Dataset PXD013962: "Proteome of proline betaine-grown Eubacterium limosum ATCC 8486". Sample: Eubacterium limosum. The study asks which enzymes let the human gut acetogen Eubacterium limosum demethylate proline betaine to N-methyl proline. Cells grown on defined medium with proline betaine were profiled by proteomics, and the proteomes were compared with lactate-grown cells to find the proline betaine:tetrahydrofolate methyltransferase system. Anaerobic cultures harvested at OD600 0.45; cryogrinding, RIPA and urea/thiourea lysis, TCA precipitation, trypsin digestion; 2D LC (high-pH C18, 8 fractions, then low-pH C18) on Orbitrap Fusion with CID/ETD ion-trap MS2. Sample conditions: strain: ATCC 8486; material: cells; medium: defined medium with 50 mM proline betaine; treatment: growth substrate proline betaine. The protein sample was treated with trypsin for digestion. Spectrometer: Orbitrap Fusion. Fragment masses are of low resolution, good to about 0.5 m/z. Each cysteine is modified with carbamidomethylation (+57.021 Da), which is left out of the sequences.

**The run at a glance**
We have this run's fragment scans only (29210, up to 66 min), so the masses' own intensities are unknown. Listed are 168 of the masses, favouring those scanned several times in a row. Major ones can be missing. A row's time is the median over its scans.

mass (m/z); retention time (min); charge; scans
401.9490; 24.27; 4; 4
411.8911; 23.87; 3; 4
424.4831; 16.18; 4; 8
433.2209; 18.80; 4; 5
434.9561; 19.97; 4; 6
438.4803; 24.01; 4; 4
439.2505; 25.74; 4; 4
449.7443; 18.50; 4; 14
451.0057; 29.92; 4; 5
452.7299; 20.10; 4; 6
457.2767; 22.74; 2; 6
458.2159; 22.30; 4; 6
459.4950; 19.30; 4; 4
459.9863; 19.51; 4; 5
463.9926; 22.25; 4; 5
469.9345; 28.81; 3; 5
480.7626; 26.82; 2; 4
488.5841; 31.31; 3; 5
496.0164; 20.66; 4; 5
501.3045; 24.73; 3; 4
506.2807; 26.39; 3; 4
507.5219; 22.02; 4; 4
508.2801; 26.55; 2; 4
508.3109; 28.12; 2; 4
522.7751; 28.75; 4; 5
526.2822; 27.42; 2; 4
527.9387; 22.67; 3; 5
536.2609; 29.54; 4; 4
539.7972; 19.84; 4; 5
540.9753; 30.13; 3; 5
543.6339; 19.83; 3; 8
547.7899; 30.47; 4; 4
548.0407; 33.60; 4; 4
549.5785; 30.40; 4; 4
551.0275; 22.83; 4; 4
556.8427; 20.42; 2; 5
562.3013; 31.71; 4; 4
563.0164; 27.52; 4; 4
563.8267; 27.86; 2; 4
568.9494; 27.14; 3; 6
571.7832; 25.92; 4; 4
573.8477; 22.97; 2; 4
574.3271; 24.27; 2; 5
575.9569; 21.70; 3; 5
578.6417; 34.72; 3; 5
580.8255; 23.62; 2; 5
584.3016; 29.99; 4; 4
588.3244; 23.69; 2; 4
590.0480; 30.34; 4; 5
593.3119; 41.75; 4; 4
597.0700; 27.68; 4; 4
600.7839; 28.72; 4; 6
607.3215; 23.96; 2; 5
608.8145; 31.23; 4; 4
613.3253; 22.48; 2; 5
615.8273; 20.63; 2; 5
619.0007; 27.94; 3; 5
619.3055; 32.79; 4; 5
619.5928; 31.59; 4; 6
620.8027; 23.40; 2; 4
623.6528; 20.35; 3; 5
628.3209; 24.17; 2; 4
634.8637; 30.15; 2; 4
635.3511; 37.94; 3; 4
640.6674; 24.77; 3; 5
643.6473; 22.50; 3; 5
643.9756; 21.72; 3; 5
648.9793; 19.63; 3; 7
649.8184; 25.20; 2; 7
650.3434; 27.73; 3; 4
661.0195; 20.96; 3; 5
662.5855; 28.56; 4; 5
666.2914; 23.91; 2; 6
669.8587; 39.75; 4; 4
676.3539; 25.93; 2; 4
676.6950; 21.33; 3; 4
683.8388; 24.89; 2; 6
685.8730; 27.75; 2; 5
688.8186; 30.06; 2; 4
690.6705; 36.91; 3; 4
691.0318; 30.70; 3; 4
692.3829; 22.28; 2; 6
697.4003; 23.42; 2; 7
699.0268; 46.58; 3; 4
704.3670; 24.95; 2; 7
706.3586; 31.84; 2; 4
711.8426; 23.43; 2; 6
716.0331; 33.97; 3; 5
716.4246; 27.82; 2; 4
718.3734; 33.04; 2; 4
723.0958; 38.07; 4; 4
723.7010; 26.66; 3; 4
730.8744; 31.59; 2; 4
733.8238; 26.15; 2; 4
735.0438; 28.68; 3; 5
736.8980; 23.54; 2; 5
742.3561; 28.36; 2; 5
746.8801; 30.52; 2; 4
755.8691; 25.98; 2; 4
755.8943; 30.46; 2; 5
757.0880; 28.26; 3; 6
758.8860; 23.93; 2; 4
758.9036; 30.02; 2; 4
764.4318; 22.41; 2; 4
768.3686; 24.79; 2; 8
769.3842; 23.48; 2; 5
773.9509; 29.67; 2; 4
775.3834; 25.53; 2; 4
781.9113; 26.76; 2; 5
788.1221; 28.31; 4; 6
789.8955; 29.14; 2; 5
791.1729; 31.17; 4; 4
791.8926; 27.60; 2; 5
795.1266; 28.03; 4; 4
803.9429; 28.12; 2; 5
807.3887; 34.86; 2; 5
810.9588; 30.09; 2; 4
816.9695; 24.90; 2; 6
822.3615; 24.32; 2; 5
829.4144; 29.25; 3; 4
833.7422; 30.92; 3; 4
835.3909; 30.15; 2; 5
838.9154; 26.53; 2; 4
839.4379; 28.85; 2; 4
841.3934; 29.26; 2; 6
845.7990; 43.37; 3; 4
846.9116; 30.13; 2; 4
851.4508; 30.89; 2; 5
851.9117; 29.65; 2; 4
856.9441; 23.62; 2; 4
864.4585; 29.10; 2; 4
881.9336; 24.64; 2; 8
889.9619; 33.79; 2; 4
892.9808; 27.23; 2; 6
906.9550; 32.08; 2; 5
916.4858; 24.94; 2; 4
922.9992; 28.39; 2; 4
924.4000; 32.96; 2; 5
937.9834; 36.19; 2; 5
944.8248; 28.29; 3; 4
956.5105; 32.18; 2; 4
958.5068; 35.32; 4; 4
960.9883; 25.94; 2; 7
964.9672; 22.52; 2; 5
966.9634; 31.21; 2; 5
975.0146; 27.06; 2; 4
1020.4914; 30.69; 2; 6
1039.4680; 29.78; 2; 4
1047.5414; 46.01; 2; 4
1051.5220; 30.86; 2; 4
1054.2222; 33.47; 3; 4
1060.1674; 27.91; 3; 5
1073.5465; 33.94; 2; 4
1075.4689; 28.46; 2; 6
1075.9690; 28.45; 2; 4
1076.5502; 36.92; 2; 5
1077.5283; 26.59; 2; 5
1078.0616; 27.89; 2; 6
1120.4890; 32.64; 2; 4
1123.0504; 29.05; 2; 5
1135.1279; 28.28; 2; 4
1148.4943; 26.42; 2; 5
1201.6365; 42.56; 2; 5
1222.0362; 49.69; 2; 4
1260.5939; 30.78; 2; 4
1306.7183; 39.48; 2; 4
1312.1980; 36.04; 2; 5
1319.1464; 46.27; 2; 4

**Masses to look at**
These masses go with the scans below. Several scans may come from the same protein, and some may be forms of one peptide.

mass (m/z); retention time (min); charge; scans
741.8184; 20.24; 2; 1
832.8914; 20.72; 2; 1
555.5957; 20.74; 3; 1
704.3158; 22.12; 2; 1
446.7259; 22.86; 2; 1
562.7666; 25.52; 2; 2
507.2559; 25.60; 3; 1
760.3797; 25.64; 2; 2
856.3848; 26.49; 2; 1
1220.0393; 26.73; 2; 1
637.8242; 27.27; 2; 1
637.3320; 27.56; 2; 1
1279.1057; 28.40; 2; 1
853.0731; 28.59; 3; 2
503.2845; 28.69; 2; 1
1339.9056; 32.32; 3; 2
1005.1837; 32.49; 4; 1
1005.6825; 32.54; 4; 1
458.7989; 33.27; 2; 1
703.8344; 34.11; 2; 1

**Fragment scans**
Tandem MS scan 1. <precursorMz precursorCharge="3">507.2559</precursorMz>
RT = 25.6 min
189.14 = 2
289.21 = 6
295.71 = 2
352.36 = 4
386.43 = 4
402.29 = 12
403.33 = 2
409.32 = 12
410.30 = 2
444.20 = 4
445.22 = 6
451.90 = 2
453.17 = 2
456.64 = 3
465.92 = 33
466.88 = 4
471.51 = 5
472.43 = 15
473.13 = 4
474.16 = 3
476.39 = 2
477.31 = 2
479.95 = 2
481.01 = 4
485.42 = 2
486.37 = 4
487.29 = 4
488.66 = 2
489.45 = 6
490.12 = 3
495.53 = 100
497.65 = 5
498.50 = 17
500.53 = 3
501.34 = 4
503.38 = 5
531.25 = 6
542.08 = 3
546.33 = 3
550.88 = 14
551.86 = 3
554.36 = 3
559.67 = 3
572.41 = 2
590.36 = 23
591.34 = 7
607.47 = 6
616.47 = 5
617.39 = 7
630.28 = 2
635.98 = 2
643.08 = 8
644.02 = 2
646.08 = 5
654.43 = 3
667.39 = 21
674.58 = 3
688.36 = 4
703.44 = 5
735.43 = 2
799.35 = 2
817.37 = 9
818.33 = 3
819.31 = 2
Peak identities: 289.21 -> y2, 402.29 -> y3, 503.38 -> y4, 590.36 -> y5, 703.44 -> y6, 495.53 -> y10 2+, 531.25 -> b5, 817.37 -> b9, 409.32 -> b9 2+, 465.92 -> b10 2+, 550.88 -> b12-H2O 2+, 403.33 -> y3 isotope, 591.34 -> y5 isotope, 818.33 -> b9 isotope
Proposed peptide: ACDALGTGAISTINR - 99%
Source protein: Ferredoxin (B2M23_16045, A0AAC9W4B5)

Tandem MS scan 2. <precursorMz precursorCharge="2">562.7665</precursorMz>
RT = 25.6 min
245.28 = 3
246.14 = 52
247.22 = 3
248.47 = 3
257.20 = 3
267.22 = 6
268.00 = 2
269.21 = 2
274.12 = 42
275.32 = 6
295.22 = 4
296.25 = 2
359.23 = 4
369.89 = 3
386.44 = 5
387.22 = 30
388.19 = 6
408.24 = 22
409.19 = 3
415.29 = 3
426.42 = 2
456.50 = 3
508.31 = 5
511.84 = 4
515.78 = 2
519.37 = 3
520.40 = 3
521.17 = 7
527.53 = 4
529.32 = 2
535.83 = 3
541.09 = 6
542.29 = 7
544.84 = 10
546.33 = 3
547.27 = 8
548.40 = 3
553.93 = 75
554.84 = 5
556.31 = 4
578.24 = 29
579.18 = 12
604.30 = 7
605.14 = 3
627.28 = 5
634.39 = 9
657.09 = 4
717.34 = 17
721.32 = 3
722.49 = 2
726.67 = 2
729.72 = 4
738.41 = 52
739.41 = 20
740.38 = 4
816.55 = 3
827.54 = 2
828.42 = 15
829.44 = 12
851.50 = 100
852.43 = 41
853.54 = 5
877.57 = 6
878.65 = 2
Peak identities: 408.24 -> y3, 578.24 -> y5, 738.41 -> y6, 851.50 -> y7, 274.12 -> b2, 387.22 -> b3, 547.27 -> b4, 604.30 -> b5, 717.34 -> b6, 721.32 -> y6-NH3, 529.32 -> b4-H2O, 246.14 -> a2, 359.23 -> a3, 553.93 -> precursor-H2O 2+, 388.19 -> b3 isotope, 409.19 -> y3 isotope, 548.40 -> b4 isotope, 579.18 -> y5 isotope, 605.14 -> b5 isotope, 739.41 -> y6 isotope, 852.43 -> y7 isotope
Proposed peptide: CILCGLCTK - 99%
Source protein: Ferredoxin (B2M23_16045, A0AAC9W4B5)

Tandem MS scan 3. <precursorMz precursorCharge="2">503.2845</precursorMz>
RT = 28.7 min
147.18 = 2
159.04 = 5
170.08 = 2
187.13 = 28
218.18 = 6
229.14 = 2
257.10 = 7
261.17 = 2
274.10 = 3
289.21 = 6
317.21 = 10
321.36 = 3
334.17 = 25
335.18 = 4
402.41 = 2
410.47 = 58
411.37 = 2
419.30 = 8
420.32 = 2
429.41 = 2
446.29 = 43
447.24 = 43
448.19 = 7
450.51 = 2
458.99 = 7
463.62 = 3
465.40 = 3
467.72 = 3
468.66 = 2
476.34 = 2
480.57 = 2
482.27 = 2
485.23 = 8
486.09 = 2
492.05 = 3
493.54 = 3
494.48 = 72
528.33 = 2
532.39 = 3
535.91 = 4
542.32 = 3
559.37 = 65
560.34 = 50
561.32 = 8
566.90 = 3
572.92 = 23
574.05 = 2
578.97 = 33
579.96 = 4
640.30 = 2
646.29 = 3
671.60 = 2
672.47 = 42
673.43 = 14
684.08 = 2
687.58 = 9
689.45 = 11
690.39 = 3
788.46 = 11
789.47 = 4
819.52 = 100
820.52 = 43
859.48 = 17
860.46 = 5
Peak identities: 147.18 -> y1, 218.18 -> y2, 317.21 -> y3, 446.29 -> y4, 559.37 -> y5, 672.47 -> y6, 819.52 -> y7, 410.47 -> y7 2+, 187.13 -> b2, 334.17 -> b3, 447.24 -> b4, 689.45 -> b6, 788.46 -> b7, 859.48 -> b8, 159.04 -> a2, 419.30 -> a4, 532.39 -> a5, 494.48 -> precursor-H2O 2+, 448.19 -> b4 isotope, 673.43 -> y6 isotope, 690.39 -> b6 isotope, 789.47 -> b7 isotope, 820.52 -> y7 isotope, 860.46 -> b8 isotope
Proposed peptide: GEFLLEVAK - 99%
Source protein: Ferredoxin (B2M23_16045, A0AAC9W4B5)

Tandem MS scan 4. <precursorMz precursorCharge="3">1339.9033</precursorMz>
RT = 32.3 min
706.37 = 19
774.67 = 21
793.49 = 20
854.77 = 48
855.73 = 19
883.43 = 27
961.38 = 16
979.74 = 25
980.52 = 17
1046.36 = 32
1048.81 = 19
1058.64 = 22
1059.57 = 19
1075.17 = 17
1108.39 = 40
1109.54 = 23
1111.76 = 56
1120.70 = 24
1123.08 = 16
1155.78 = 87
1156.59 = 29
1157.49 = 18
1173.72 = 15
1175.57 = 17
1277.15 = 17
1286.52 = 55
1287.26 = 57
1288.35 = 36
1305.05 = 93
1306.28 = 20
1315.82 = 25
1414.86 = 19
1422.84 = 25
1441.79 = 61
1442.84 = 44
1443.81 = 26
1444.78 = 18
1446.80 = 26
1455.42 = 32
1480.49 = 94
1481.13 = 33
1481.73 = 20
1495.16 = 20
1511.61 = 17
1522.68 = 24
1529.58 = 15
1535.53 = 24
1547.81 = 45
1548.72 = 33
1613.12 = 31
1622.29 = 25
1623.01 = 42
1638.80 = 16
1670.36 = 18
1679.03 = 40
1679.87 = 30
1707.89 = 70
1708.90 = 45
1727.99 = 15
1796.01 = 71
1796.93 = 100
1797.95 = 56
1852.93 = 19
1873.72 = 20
Peak identities: 706.37 -> y6, 793.49 -> y7, 979.74 -> y8, 1108.39 -> y9, 1547.81 -> y14, 774.67 -> y14 2+, 1707.89 -> y15, 1286.52 -> y23 2+, 1480.49 -> y26 2+, 1622.29 -> y29 2+, 1679.03 -> y30 2+, 1873.72 -> y33 2+, 1058.64 -> b10, 1173.72 -> b11, 1446.80 -> b13, 1613.12 -> b29 2+, 1075.17 -> y19-H2O 2+, 1670.36 -> y30-H2O 2+, 1059.57 -> b10 isotope, 1109.54 -> y9 isotope, 1548.72 -> y14 isotope, 1708.90 -> y15 isotope
Proposed peptide: VATPYENPSVDCIGCTSCAQ(deam)VCPTGAIEWSEDGETR - 60% or VATPYEN(deam)PSVDCIGCTSCAQVCPTGAIEWSEDGETR - 10% or something else - 30%
Too few site-determining ions to place the modification firmly.
Source protein: Ferredoxin (B2M23_16045, A0AAC9W4B5), if the peptide is right

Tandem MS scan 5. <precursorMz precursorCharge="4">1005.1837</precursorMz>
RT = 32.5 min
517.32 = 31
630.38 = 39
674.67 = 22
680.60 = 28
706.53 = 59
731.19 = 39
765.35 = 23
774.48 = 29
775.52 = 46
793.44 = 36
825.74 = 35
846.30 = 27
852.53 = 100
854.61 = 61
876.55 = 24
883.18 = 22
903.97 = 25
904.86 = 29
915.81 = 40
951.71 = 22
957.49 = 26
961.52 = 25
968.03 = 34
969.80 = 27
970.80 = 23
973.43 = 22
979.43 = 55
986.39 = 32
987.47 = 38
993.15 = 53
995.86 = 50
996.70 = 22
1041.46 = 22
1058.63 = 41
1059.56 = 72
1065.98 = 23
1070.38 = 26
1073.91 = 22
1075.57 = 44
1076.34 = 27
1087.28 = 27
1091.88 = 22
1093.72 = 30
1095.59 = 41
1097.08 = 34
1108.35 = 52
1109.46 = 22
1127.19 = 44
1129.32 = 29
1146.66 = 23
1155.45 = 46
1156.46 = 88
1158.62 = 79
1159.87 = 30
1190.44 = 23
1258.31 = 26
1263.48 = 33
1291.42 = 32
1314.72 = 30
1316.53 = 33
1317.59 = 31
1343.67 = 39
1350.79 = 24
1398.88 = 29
Peak identities: 706.53 -> y6, 793.44 -> y7, 979.43 -> y8, 1108.35 -> y9, 774.48 -> y14 2+, 903.97 -> y16 2+, 1127.19 -> y20 2+, 775.52 -> b7, 1058.63 -> b10, 883.18 -> b16 2+, 1155.45 -> b21 2+, 1398.88 -> b26 2+, 961.52 -> y8-H2O, 1097.08 -> b20-H2O 2+, 1146.66 -> b21-H2O 2+, 854.61 -> y15 2+ or b8-H2O, 1109.46 -> y9 isotope
Proposed peptide: VATPYENPSVDCIGCTSCAQVCPTGAIEWSEDGETR as its M+1 isotope - 90%
Source protein: Ferredoxin (B2M23_16045, A0AAC9W4B5)

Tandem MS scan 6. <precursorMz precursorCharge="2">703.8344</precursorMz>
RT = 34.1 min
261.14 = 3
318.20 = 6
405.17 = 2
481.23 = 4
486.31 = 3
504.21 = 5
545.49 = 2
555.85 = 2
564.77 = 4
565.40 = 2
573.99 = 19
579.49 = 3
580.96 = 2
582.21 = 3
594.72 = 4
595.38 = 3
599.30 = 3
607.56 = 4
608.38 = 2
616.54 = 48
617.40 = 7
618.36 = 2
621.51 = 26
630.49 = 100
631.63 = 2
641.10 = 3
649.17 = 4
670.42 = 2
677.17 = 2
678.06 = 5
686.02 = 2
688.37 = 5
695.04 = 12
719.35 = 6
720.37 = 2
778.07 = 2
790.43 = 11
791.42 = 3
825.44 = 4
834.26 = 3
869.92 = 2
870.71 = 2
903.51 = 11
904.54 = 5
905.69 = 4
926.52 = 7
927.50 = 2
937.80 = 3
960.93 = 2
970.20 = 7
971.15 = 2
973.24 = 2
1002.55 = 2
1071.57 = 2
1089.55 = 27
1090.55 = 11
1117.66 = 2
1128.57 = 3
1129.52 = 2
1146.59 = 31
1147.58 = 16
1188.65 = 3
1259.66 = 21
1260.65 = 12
Peak identities: 261.14 -> y2, 318.20 -> y3, 481.23 -> y4, 582.21 -> y5, 719.35 -> y6, 790.43 -> y7, 903.51 -> y8, 1002.55 -> y9, 1188.65 -> y11, 405.17 -> b4, 504.21 -> b5, 617.40 -> b6, 688.37 -> b7, 825.44 -> b8, 926.52 -> b9, 1089.55 -> b10, 1146.59 -> b11, 573.99 -> b11 2+, 1259.66 -> b12, 630.49 -> b12 2+, 486.31 -> b5-H2O, 599.30 -> b6-H2O, 670.42 -> b7-H2O, 1071.57 -> b10-H2O, 1128.57 -> b11-H2O, 621.51 -> b12-H2O 2+, 695.04 -> precursor-H2O 2+, 618.36 -> b6 isotope, 720.37 -> y6 isotope, 791.42 -> y7 isotope, 904.54 -> y8 isotope, 927.50 -> b9 isotope, 1090.55 -> b10 isotope, 1147.58 -> b11 isotope, 1260.65 -> b12 isotope
Proposed peptide: SMADVLAHTYGIE - 99%
Source protein: Ferredoxin (B2M23_16045, A0AAC9W4B5)

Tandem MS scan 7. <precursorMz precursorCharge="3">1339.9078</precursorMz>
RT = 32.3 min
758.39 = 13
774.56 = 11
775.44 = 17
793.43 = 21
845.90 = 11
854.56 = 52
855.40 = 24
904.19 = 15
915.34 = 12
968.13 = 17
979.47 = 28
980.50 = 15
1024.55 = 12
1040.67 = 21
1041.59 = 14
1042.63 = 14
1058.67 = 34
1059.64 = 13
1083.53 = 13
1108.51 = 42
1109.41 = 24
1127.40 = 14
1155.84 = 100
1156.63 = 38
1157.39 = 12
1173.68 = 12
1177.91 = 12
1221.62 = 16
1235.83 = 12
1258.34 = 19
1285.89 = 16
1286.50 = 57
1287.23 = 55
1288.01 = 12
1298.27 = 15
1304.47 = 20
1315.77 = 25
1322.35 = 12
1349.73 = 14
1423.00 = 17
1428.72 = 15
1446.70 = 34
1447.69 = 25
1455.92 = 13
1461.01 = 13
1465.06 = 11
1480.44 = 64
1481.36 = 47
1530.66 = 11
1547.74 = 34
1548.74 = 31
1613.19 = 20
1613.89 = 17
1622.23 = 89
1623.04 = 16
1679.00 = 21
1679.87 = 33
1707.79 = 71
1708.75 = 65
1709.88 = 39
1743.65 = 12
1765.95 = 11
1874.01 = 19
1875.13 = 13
Peak identities: 793.43 -> y7, 979.47 -> y8, 1108.51 -> y9, 1221.62 -> y10, 1349.73 -> y12, 1547.74 -> y14, 774.56 -> y14 2+, 1707.79 -> y15, 854.56 -> y15 2+, 904.19 -> y16 2+, 1127.40 -> y20 2+, 1177.91 -> y21 2+, 1258.34 -> y22 2+, 1286.50 -> y23 2+, 1423.00 -> y25 2+, 1480.44 -> y26 2+, 1622.23 -> y29 2+, 1743.65 -> y31 2+, 1874.01 -> y33 2+, 775.44 -> b7, 1058.67 -> b10, 1173.68 -> b11, 1446.70 -> b13, 1155.84 -> b21 2+, 1455.92 -> b27 2+, 758.39 -> b7-NH3, 1428.72 -> b13-H2O, 1613.19 -> b29 2+ or y29-H2O 2+, 980.50 -> y8 isotope, 1059.64 -> b10 isotope, 1109.41 -> y9 isotope, 1447.69 -> b13 isotope, 1548.74 -> y14 isotope, 1708.75 -> y15 isotope
Proposed peptide: VATPYENPSVDCIGCTSCAQ(deam)VCPTGAIEWSEDGETR - 80% or VATPYENPSVDCIGCTSCAQVCPTGAIEWSEDGETR as its M+1 isotope - 10%
Deamidation and a 13C precursor both add about 1 Da.
Source protein: Ferredoxin (B2M23_16045, A0AAC9W4B5)

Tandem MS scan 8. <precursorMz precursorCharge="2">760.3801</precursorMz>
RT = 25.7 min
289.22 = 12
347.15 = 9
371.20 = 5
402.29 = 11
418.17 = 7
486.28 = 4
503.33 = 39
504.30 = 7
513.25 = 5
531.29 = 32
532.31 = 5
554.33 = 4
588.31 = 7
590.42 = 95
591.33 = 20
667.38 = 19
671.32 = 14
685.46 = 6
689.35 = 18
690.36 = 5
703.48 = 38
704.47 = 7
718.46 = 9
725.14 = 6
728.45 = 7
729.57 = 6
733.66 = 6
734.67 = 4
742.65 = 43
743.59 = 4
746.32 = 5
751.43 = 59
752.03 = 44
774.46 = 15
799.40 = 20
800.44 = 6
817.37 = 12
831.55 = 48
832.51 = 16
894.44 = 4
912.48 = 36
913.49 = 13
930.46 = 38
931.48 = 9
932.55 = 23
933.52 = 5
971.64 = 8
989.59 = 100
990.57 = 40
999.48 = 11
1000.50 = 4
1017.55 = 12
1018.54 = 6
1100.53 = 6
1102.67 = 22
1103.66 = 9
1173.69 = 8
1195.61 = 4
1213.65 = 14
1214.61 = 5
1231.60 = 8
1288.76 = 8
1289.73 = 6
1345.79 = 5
Same neutral mass as scan 1, in a different charge state and at about the same time. The peaks in common include scan 1's b5, b9, y2, y3, y4, y5 and y6.
Peak identities: 289.22 -> y2, 402.29 -> y3, 503.33 -> y4, 590.42 -> y5, 703.48 -> y6, 774.46 -> y7, 831.55 -> y8, 932.55 -> y9, 989.59 -> y10, 1102.67 -> y11, 1173.69 -> y12, 1288.76 -> y13, 725.14 -> y14 2+, 347.15 -> b3, 418.17 -> b4, 531.29 -> b5, 588.31 -> b6, 689.35 -> b7, 746.32 -> b8, 817.37 -> b9, 930.46 -> b10, 1017.55 -> b11, 1231.60 -> b13, 1345.79 -> b14, 685.46 -> y6-H2O, 971.64 -> y10-H2O, 513.25 -> b5-H2O, 671.32 -> b7-H2O, 728.45 -> b8-H2O, 799.40 -> b9-H2O, 912.48 -> b10-H2O, 999.48 -> b11-H2O, 1100.53 -> b12-H2O, 1213.65 -> b13-H2O, 751.43 -> precursor-H2O 2+, 504.30 -> y4 isotope, 532.31 -> b5 isotope, 591.33 -> y5 isotope, 690.36 -> b7 isotope, 704.47 -> y6 isotope, 800.44 -> b9-H2O isotope, 832.51 -> y8 isotope, 913.49 -> b10-H2O isotope, 931.48 -> b10 isotope, 933.52 -> y9 isotope, 990.57 -> y10 isotope, 1018.54 -> b11 isotope, 1103.66 -> y11 isotope, 1214.61 -> b13-H2O isotope, 1289.73 -> y13 isotope
Proposed peptide: ACDALGTGAISTINR - 99%
Source protein: Ferredoxin (B2M23_16045, A0AAC9W4B5)

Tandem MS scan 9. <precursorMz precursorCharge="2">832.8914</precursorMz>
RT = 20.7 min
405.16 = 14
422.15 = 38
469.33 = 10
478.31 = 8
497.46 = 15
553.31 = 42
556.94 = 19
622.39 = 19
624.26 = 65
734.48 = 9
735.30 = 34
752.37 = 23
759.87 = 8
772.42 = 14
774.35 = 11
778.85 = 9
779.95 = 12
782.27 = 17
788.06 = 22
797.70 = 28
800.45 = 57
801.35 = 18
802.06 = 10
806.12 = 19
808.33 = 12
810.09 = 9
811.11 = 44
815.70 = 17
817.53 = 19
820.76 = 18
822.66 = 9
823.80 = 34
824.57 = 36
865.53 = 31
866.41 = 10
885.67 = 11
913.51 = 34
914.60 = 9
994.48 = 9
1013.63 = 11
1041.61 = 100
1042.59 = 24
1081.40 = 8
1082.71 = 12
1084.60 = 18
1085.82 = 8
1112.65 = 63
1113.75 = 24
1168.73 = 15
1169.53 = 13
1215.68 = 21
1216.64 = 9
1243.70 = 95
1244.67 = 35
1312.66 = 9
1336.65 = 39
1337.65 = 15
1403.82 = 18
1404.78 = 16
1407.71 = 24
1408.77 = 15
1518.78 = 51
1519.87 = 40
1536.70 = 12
Peak identities: 422.15 -> y3, 553.31 -> y4, 624.26 -> y5, 752.37 -> y6, 865.53 -> y7, 994.48 -> y8, 1081.40 -> y9, 1336.65 -> y12, 1407.71 -> y13, 497.46 -> b5, 800.45 -> b8, 913.51 -> b9, 1041.61 -> b10, 1112.65 -> b11, 556.94 -> b11 2+, 1243.70 -> b12, 622.39 -> b12 2+, 1403.82 -> b13, 1518.78 -> b14, 759.87 -> b14 2+, 405.16 -> y3-NH3, 469.33 -> a5, 1013.63 -> a10, 1084.60 -> a11, 1215.68 -> a12, 823.80 -> precursor-H2O 2+, 801.35 -> b8 isotope, 866.41 -> y7 isotope, 914.60 -> b9 isotope, 1042.59 -> b10 isotope, 1113.75 -> b11 isotope, 1244.67 -> b12 isotope, 1337.65 -> y12 isotope, 1404.78 -> b13 isotope, 1408.77 -> y13 isotope, 1519.87 -> b14 isotope
Proposed peptide: TRAPASSEIQAMCDK - 99%
Source protein: Ferredoxin (B2M23_16045, A0AAC9W4B5)

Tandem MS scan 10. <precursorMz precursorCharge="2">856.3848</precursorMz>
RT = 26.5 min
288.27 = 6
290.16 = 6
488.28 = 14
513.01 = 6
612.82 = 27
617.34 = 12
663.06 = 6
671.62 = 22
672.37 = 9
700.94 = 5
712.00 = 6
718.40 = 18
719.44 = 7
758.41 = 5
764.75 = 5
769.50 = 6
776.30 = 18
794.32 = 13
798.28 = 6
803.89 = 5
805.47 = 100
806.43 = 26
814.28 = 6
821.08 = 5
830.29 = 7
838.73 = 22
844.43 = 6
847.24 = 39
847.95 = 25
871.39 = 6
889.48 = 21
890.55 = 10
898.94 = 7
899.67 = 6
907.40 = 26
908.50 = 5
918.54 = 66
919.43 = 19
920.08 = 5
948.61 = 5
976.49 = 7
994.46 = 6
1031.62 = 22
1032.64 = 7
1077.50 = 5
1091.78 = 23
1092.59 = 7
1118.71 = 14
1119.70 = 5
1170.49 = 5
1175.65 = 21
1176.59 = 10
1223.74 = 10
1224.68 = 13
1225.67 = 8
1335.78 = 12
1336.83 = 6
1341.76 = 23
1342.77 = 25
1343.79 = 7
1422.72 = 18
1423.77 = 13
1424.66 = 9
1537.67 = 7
Peak identities: 288.27 -> y2, 488.28 -> y4, 617.34 -> y5, 718.40 -> y6, 805.47 -> y7, 918.54 -> y8, 1031.62 -> y9, 1118.71 -> y10, 1175.65 -> y11, 1335.78 -> y12, 1422.72 -> y13, 712.00 -> y13 2+, 290.16 -> b2, 794.32 -> b7, 907.40 -> b8, 994.46 -> b9, 1537.67 -> b14, 776.30 -> b7-H2O, 889.48 -> b8-H2O, 976.49 -> b9-H2O, 1077.50 -> b10-H2O, 847.24 -> precursor-H2O 2+, 719.44 -> y6 isotope, 806.43 -> y7 isotope, 890.55 -> b8-H2O isotope, 908.50 -> b8 isotope, 919.43 -> y8 isotope, 1032.64 -> y9 isotope, 1119.70 -> y10 isotope, 1176.59 -> y11 isotope, 1336.83 -> y12 isotope, 1423.77 -> y13 isotope
Proposed peptide: CESCGSIISTEAELR - 99%
Source protein: Ferredoxin (B2M23_16045, A0AAC9W4B5)

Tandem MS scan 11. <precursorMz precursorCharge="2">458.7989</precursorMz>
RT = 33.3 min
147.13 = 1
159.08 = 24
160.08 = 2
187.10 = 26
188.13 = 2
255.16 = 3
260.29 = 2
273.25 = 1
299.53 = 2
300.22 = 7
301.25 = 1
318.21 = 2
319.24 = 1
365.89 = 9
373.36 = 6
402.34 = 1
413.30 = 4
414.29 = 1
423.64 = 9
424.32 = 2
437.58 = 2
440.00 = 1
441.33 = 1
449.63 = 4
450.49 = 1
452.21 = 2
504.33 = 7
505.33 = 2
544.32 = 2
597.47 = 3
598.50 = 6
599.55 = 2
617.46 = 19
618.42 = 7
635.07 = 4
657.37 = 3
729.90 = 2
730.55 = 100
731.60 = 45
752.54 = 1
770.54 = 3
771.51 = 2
Peak identities: 260.29 -> y2, 373.36 -> y3, 504.33 -> y4, 617.46 -> y5, 730.55 -> y6, 365.89 -> y6 2+, 187.10 -> b2, 300.22 -> b3, 413.30 -> b4, 657.37 -> b6, 770.54 -> b7, 159.08 -> a2, 414.29 -> b4 isotope, 505.33 -> y4 isotope, 618.42 -> y5 isotope, 731.60 -> y6 isotope
Proposed peptide: SVILMLLK - 99%
Source protein: Ferredoxin (B2M23_16045, A0AAC9W4B5)

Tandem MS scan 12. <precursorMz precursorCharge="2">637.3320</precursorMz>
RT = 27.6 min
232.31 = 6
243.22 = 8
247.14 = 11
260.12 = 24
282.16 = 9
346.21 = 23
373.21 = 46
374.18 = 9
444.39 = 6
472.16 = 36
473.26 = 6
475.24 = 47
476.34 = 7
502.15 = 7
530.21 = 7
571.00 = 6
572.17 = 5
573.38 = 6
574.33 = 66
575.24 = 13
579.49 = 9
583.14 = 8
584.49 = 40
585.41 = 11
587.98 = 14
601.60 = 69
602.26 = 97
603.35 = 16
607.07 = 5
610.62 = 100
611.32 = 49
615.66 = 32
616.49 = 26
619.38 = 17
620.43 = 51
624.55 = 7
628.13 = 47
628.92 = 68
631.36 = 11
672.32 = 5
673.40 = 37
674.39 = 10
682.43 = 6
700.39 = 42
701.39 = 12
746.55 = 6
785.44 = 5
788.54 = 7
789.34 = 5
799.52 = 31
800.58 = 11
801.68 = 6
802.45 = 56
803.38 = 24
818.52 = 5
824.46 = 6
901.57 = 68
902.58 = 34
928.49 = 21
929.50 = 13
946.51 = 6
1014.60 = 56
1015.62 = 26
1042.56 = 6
Peak identities: 346.21 -> y3, 475.24 -> y4, 574.33 -> y5, 673.40 -> y6, 802.45 -> y7, 901.57 -> y8, 1014.60 -> y9, 587.98 -> y10 2+, 260.12 -> b2, 373.21 -> b3, 472.16 -> b4, 700.39 -> b6, 799.52 -> b7, 928.49 -> b8, 1042.56 -> b9, 785.44 -> y7-NH3, 682.43 -> b6-H2O, 444.39 -> a4, 573.38 -> a5, 672.32 -> a6, 628.13 -> precursor-H2O 2+, 374.18 -> b3 isotope, 473.26 -> b4 isotope, 476.34 -> y4 isotope, 575.24 -> y5 isotope, 674.39 -> y6 isotope, 701.39 -> b6 isotope, 800.58 -> b7 isotope, 803.38 -> y7 isotope, 902.58 -> y8 isotope, 929.50 -> b8 isotope, 1015.62 -> y9 isotope
Proposed peptide: VCIVEVVENGR - 99%
Source protein: Ferredoxin (B2M23_16045, A0AAC9W4B5)

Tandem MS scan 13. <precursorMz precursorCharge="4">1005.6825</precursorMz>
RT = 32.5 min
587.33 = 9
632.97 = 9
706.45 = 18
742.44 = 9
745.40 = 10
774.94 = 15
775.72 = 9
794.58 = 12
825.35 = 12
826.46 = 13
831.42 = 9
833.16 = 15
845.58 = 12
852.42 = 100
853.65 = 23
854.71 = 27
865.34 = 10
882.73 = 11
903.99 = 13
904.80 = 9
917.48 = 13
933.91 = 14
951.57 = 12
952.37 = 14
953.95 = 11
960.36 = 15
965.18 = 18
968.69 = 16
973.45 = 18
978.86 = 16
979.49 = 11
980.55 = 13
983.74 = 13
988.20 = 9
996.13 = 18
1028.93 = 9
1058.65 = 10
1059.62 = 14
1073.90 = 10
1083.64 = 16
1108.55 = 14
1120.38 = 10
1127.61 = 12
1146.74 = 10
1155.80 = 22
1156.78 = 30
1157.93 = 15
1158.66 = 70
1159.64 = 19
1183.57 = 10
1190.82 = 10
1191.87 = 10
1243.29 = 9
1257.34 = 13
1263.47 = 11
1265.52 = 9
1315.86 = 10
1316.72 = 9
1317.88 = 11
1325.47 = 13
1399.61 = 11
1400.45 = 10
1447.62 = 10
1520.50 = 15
Peak identities: 706.45 -> y6, 979.49 -> y8, 1108.55 -> y9, 1083.64 -> y19 2+, 1058.65 -> b10, 1155.80 -> b21 2+, 1146.74 -> b21-H2O 2+
Proposed peptide: VATPYENPSVDCIGCTSCAQVCPTGAIEWSEDGETR as its M+3 isotope - 85% or something else - 15%
Source protein: Ferredoxin (B2M23_16045, A0AAC9W4B5)

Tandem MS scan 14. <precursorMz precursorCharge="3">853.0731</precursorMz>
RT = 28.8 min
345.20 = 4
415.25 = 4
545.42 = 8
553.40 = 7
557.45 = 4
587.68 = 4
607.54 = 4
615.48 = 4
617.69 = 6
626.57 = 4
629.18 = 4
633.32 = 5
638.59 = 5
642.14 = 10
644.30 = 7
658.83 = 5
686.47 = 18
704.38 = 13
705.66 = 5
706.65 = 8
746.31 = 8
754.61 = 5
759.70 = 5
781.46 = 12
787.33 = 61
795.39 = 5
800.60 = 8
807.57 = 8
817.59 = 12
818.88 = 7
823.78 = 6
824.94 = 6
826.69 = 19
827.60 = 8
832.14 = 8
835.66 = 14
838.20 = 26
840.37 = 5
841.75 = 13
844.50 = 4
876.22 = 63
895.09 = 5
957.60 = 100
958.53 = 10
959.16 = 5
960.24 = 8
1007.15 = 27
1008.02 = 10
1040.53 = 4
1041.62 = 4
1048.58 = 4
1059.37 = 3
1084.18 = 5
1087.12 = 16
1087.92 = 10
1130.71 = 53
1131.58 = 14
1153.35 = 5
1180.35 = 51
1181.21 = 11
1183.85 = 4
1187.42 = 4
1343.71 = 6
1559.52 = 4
Peak identities: 706.65 -> y11 2+, 876.22 -> y14 2+, 957.60 -> y15 2+, 1007.15 -> y16 2+, 1087.12 -> y17 2+, 1130.71 -> y18 2+, 1180.35 -> y19 2+, 787.33 -> y19 3+, 545.42 -> b5, 644.30 -> b6, 807.57 -> b7, 1084.18 -> b18 2+
Proposed peptide: VVVSCVYPLERPCEVYTDSER - 99%
Source protein: Ferredoxin (B2M23_16045, A0AAC9W4B5)

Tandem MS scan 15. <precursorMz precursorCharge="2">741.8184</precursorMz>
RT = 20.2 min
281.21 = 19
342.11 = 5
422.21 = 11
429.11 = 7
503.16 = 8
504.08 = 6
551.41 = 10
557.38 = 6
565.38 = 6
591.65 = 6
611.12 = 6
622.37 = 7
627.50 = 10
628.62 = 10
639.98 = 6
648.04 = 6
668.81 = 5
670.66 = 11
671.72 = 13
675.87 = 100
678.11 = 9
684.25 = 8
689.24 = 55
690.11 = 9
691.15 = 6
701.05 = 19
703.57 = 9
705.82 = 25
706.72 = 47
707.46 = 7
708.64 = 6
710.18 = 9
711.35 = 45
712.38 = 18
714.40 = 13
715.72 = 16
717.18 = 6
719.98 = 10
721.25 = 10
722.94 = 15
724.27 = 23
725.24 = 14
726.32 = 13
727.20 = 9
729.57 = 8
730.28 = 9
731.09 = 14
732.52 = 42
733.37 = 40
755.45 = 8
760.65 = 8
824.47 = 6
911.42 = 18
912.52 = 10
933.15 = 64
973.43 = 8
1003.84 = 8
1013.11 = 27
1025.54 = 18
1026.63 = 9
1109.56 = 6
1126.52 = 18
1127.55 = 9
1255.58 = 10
Peak identities: 422.21 -> y3, 551.41 -> y4, 711.35 -> y5, 824.47 -> y6, 911.42 -> y7, 1025.54 -> y8, 1126.52 -> y9, 1255.58 -> y10, 678.11 -> y11 2+, 706.72 -> y12 2+, 1109.56 -> y9-NH3, 668.81 -> y11-H2O 2+, 755.45 -> b8-NH3, 732.52 -> precursor-H2O 2+, 712.38 -> y5 isotope, 912.52 -> y7 isotope, 1026.63 -> y8 isotope, 1127.55 -> y9 isotope
Proposed peptide: AGVETNSLCESCR - 99%
Source protein: Ferredoxin (B2M23_16045, A0AAC9W4B5)

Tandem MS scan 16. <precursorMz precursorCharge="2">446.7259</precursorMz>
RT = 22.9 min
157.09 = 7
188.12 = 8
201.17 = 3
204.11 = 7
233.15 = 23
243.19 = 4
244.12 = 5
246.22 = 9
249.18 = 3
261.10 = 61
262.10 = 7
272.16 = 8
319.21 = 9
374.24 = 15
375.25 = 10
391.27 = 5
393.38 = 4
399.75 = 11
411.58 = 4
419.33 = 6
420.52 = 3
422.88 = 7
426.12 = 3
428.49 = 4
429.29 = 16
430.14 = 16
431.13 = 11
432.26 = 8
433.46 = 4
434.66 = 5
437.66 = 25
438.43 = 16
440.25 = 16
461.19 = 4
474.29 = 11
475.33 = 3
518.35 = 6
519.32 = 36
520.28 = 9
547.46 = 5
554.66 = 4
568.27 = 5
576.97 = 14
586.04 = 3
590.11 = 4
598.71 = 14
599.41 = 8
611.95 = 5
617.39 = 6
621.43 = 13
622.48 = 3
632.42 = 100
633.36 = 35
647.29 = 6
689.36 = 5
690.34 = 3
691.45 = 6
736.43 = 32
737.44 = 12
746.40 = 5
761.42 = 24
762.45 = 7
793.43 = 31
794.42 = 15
Peak identities: 204.11 -> y2, 319.21 -> y3, 519.32 -> y5, 632.42 -> y6, 761.42 -> y7, 261.10 -> b2, 374.24 -> b3, 461.19 -> b4, 689.36 -> b6, 746.40 -> b7, 243.19 -> b2-H2O, 233.15 -> a2, 437.66 -> precursor-H2O 2+, 520.28 -> y5 isotope, 633.36 -> y6 isotope, 690.34 -> b6 isotope, 762.45 -> y7 isotope
Proposed peptide: MEISIN(deam)GK - 99%
Source protein: Ferredoxin (B2M23_16045, A0AAC9W4B5)

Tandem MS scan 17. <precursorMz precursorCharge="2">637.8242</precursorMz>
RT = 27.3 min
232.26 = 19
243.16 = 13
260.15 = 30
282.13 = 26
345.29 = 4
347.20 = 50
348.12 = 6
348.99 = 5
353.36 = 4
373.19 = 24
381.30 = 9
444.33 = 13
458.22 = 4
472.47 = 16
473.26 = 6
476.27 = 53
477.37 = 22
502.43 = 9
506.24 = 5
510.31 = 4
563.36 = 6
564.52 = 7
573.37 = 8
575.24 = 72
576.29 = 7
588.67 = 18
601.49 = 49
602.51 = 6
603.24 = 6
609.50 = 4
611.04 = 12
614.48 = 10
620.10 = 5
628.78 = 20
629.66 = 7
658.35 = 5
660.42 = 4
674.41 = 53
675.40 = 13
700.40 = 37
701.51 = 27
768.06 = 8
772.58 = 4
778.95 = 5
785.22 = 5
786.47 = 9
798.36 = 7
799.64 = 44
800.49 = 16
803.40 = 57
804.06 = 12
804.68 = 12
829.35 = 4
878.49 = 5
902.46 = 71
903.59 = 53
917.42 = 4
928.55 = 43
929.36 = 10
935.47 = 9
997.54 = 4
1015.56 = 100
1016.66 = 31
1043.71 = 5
Compared with scan 12, the neutral mass is about 0.98 Da heavier. The peaks in common include scan 12's b2, b3, b4, b6 and b8.
Peak identities: 232.26 -> y2, 347.20 -> y3, 476.27 -> y4, 575.24 -> y5, 674.41 -> y6, 803.40 -> y7, 902.46 -> y8, 1015.56 -> y9, 588.67 -> y10 2+, 260.15 -> b2, 373.19 -> b3, 472.47 -> b4, 601.49 -> b5, 700.40 -> b6, 928.55 -> b8, 458.22 -> y4-H2O, 786.47 -> y7-NH3, 997.54 -> y9-H2O, 243.16 -> b2-NH3, 345.29 -> a3, 444.33 -> a4, 573.37 -> a5, 628.78 -> precursor-H2O 2+, 477.37 -> y4 isotope, 576.29 -> y5 isotope, 602.51 -> b5 isotope, 675.40 -> y6 isotope, 929.36 -> b8 isotope, 1016.66 -> y9 isotope
Proposed peptide: VCIVEVVEN(deam)GR - 98%
Source protein: Ferredoxin (B2M23_16045, A0AAC9W4B5)

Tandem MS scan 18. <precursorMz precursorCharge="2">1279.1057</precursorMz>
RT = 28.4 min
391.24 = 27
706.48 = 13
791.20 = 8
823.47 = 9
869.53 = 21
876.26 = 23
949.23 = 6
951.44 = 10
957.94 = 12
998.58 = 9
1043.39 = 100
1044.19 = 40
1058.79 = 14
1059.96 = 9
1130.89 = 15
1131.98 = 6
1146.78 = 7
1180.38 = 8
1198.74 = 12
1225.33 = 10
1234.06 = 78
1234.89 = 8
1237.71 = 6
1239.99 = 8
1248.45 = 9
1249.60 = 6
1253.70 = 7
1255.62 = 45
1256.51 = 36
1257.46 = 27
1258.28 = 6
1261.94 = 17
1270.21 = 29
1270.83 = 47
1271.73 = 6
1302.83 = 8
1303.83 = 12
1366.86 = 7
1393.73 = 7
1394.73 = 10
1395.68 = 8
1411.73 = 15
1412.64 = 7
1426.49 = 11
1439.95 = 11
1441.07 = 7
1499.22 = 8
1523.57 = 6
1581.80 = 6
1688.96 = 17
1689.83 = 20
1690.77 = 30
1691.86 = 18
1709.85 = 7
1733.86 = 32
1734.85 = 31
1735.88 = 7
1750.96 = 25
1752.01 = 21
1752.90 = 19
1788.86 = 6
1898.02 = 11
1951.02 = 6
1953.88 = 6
The same neutral mass as scan 14, in a different charge state and at about the same time. The peaks in common include that scan's y11 2+, y14 2+, y18 2+ and y19 2+.
Peak identities: 391.24 -> y3, 869.53 -> y7, 998.58 -> y8, 1255.62 -> y10, 1411.73 -> y11, 706.48 -> y11 2+, 1750.96 -> y14, 876.26 -> y14 2+, 1130.89 -> y18 2+, 1180.38 -> y19 2+, 1146.78 -> b10, 1302.83 -> b11, 1688.96 -> b14, 1951.02 -> b16, 1237.71 -> y10-H2O, 1393.73 -> y11-H2O, 1394.73 -> y11-NH3, 1733.86 -> y14-NH3, 1270.21 -> precursor-H2O 2+, 1256.51 -> y10 isotope, 1395.68 -> y11-NH3 isotope, 1412.64 -> y11 isotope, 1689.83 -> b14 isotope, 1734.85 -> y14-NH3 isotope, 1752.01 -> y14 isotope
Proposed peptide: VVVSCVYPLERPCEVYTDSER - 90%
Source protein: Ferredoxin (B2M23_16045, A0AAC9W4B5)

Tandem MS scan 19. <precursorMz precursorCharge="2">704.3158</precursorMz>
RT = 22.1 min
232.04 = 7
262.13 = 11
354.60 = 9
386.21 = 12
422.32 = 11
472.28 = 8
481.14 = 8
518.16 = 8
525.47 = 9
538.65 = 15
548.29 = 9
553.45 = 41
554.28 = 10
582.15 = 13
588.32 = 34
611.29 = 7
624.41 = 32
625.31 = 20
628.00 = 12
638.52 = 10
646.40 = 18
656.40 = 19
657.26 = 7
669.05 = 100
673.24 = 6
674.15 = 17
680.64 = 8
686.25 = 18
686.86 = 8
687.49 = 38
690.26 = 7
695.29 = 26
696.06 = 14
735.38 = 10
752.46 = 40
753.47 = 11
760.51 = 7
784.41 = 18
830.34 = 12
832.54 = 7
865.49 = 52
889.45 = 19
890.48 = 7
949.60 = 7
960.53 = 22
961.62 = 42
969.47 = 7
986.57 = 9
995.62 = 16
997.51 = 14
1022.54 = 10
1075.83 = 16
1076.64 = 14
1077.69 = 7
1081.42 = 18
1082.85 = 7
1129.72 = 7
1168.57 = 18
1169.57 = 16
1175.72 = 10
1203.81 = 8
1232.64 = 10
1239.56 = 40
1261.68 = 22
Against scan 9, the neutral mass is about 257.15 Da lighter. Shared peaks include that scan's y3, y4, y5, y6, y7 and y9. Moved by the same mass: that scan's b9 to 656.40 (b7 here), b10 to 784.41 (b8 here), b12 to 986.57 (b10 here), b14 to 1261.68 (b12 here).
Peak identities: 262.13 -> y2, 422.32 -> y3, 553.45 -> y4, 624.41 -> y5, 752.46 -> y6, 865.49 -> y7, 1081.42 -> y9, 1168.57 -> y10, 1239.56 -> y11, 669.05 -> y12 2+, 656.40 -> b7, 784.41 -> b8, 986.57 -> b10, 1261.68 -> b12, 735.38 -> y6-NH3, 611.29 -> y11-H2O 2+, 638.52 -> b7-H2O, 969.47 -> b10-NH3, 1129.72 -> b11-NH3, 386.21 -> a5, 695.29 -> precursor-H2O 2+, 554.28 -> y4 isotope, 657.26 -> b7 isotope, 753.47 -> y6 isotope, 1169.57 -> y10 isotope
Proposed peptide: APASSEIQAMCDK - 99%
Source protein: Ferredoxin (B2M23_16045, A0AAC9W4B5)

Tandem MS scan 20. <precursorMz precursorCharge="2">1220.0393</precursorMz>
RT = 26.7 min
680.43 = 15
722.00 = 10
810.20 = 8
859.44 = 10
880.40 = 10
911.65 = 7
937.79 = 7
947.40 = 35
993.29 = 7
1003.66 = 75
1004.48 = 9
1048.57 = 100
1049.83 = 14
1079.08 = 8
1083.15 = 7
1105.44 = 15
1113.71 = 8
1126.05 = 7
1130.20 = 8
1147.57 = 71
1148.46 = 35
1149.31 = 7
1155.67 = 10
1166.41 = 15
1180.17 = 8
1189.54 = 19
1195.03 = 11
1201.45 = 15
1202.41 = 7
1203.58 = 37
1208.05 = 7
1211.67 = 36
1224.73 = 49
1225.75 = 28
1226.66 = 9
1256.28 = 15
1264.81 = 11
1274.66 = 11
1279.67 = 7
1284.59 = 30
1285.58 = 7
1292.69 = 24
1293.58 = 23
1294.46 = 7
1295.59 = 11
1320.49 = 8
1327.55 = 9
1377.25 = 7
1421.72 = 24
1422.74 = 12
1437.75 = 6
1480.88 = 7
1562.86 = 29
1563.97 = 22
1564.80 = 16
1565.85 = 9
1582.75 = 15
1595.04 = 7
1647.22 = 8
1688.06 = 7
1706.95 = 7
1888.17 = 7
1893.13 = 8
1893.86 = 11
Peak identities: 680.43 -> y5, 880.40 -> y7, 1147.57 -> y10, 1284.59 -> y11, 1421.72 -> y12, 947.40 -> y16 2+, 1003.66 -> y17 2+, 1155.67 -> b10, 1292.69 -> b11, 1274.66 -> b11-H2O, 1148.46 -> y10 isotope, 1285.58 -> y11 isotope, 1293.58 -> b11 isotope, 1422.74 -> y12 isotope
Proposed peptide: NGFDIPTLCHHPGLAEQGCCR - 90%
Source protein: Ferredoxin (B2M23_16045, A0AAC9W4B5)

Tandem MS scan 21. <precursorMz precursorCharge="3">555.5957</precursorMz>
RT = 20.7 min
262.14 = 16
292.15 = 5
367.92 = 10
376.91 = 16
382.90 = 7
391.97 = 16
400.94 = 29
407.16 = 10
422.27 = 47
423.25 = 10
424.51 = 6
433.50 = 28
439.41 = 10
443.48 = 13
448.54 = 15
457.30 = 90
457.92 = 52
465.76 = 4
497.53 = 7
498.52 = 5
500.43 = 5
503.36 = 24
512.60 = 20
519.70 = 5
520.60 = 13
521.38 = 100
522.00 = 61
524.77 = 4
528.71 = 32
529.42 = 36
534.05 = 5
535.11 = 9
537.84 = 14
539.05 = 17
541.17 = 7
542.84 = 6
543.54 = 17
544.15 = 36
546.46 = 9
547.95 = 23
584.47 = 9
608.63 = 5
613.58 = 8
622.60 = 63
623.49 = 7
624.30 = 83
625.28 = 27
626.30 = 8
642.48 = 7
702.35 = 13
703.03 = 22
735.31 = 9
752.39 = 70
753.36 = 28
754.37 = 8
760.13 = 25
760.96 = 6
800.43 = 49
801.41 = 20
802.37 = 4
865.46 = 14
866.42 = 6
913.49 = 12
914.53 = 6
Same neutral mass as scan 9, in a different charge state and at about the same time. The peaks in common include that scan's b8, b9, b12 2+, b14 2+, y3, y5, y6 and y7.
Peak identities: 262.14 -> y2, 422.27 -> y3, 624.30 -> y5, 752.39 -> y6, 376.91 -> y6 2+, 865.46 -> y7, 433.50 -> y7 2+, 584.47 -> b6, 800.43 -> b8, 400.94 -> b8 2+, 913.49 -> b9, 457.30 -> b9 2+, 521.38 -> b10 2+, 622.60 -> b12 2+, 702.35 -> b13 2+, 760.13 -> b14 2+, 735.31 -> y6-NH3, 391.97 -> b8-H2O 2+, 547.95 -> b11-H2O 2+, 423.25 -> y3 isotope, 625.28 -> y5 isotope, 753.36 -> y6 isotope, 801.41 -> b8 isotope, 866.42 -> y7 isotope, 914.53 -> b9 isotope
Proposed peptide: TRAPASSEIQAMCDK - 99%
Source protein: Ferredoxin (B2M23_16045, A0AAC9W4B5)

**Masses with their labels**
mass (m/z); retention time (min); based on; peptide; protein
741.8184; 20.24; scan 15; AGVETNSLCESCR; Ferredoxin (A0AAC9W4B5)
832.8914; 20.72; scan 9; TRAPASSEIQAMCDK; Ferredoxin (A0AAC9W4B5)
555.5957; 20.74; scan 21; TRAPASSEIQAMCDK; Ferredoxin (A0AAC9W4B5)
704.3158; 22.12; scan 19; APASSEIQAMCDK; Ferredoxin (A0AAC9W4B5)
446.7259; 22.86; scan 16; MEISIN(deam)GK; Ferredoxin (A0AAC9W4B5)
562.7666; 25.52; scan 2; CILCGLCTK; Ferredoxin (A0AAC9W4B5)
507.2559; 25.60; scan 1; ACDALGTGAISTINR; Ferredoxin (A0AAC9W4B5)
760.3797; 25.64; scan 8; ACDALGTGAISTINR; Ferredoxin (A0AAC9W4B5)
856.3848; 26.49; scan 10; CESCGSIISTEAELR; Ferredoxin (A0AAC9W4B5)
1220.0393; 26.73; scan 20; NGFDIPTLCHHPGLAEQGCCR; Ferredoxin (A0AAC9W4B5)
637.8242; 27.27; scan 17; VCIVEVVEN(deam)GR; Ferredoxin (A0AAC9W4B5)
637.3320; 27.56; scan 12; VCIVEVVENGR; Ferredoxin (A0AAC9W4B5)
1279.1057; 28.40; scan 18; VVVSCVYPLERPCEVYTDSER; Ferredoxin (A0AAC9W4B5)
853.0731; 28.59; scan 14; VVVSCVYPLERPCEVYTDSER; Ferredoxin (A0AAC9W4B5)
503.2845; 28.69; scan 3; GEFLLEVAK; Ferredoxin (A0AAC9W4B5)
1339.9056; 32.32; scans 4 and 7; VATPYENPSVDCIGCTSCAQ(deam)VCPTGAIEWSEDGETR (uncertain); Ferredoxin (A0AAC9W4B5)
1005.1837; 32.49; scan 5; VATPYENPSVDCIGCTSCAQVCPTGAIEWSEDGETR as its M+1 isotope; Ferredoxin (A0AAC9W4B5)
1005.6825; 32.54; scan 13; VATPYENPSVDCIGCTSCAQVCPTGAIEWSEDGETR as its M+3 isotope; Ferredoxin (A0AAC9W4B5)
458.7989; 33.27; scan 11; SVILMLLK; Ferredoxin (A0AAC9W4B5)
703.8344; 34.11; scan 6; SMADVLAHTYGIE; Ferredoxin (A0AAC9W4B5)

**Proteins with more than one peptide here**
- Scans 1, 2, 3, 5, 6, 7, 8, 9, 10, 11, 12, 13, 14, 15, 16, 17, 18, 19, 20 and 21: 14 peptides of Ferredoxin (B2M23_16045, A0AAC9W4B5). These scans cover residues 2-9, 16-24, 26-57, 60-80, 86-108, 125-148, 154-189, 201-215, 221-233 and 236-248 of its 248 residues. Scan 4 may belong here too.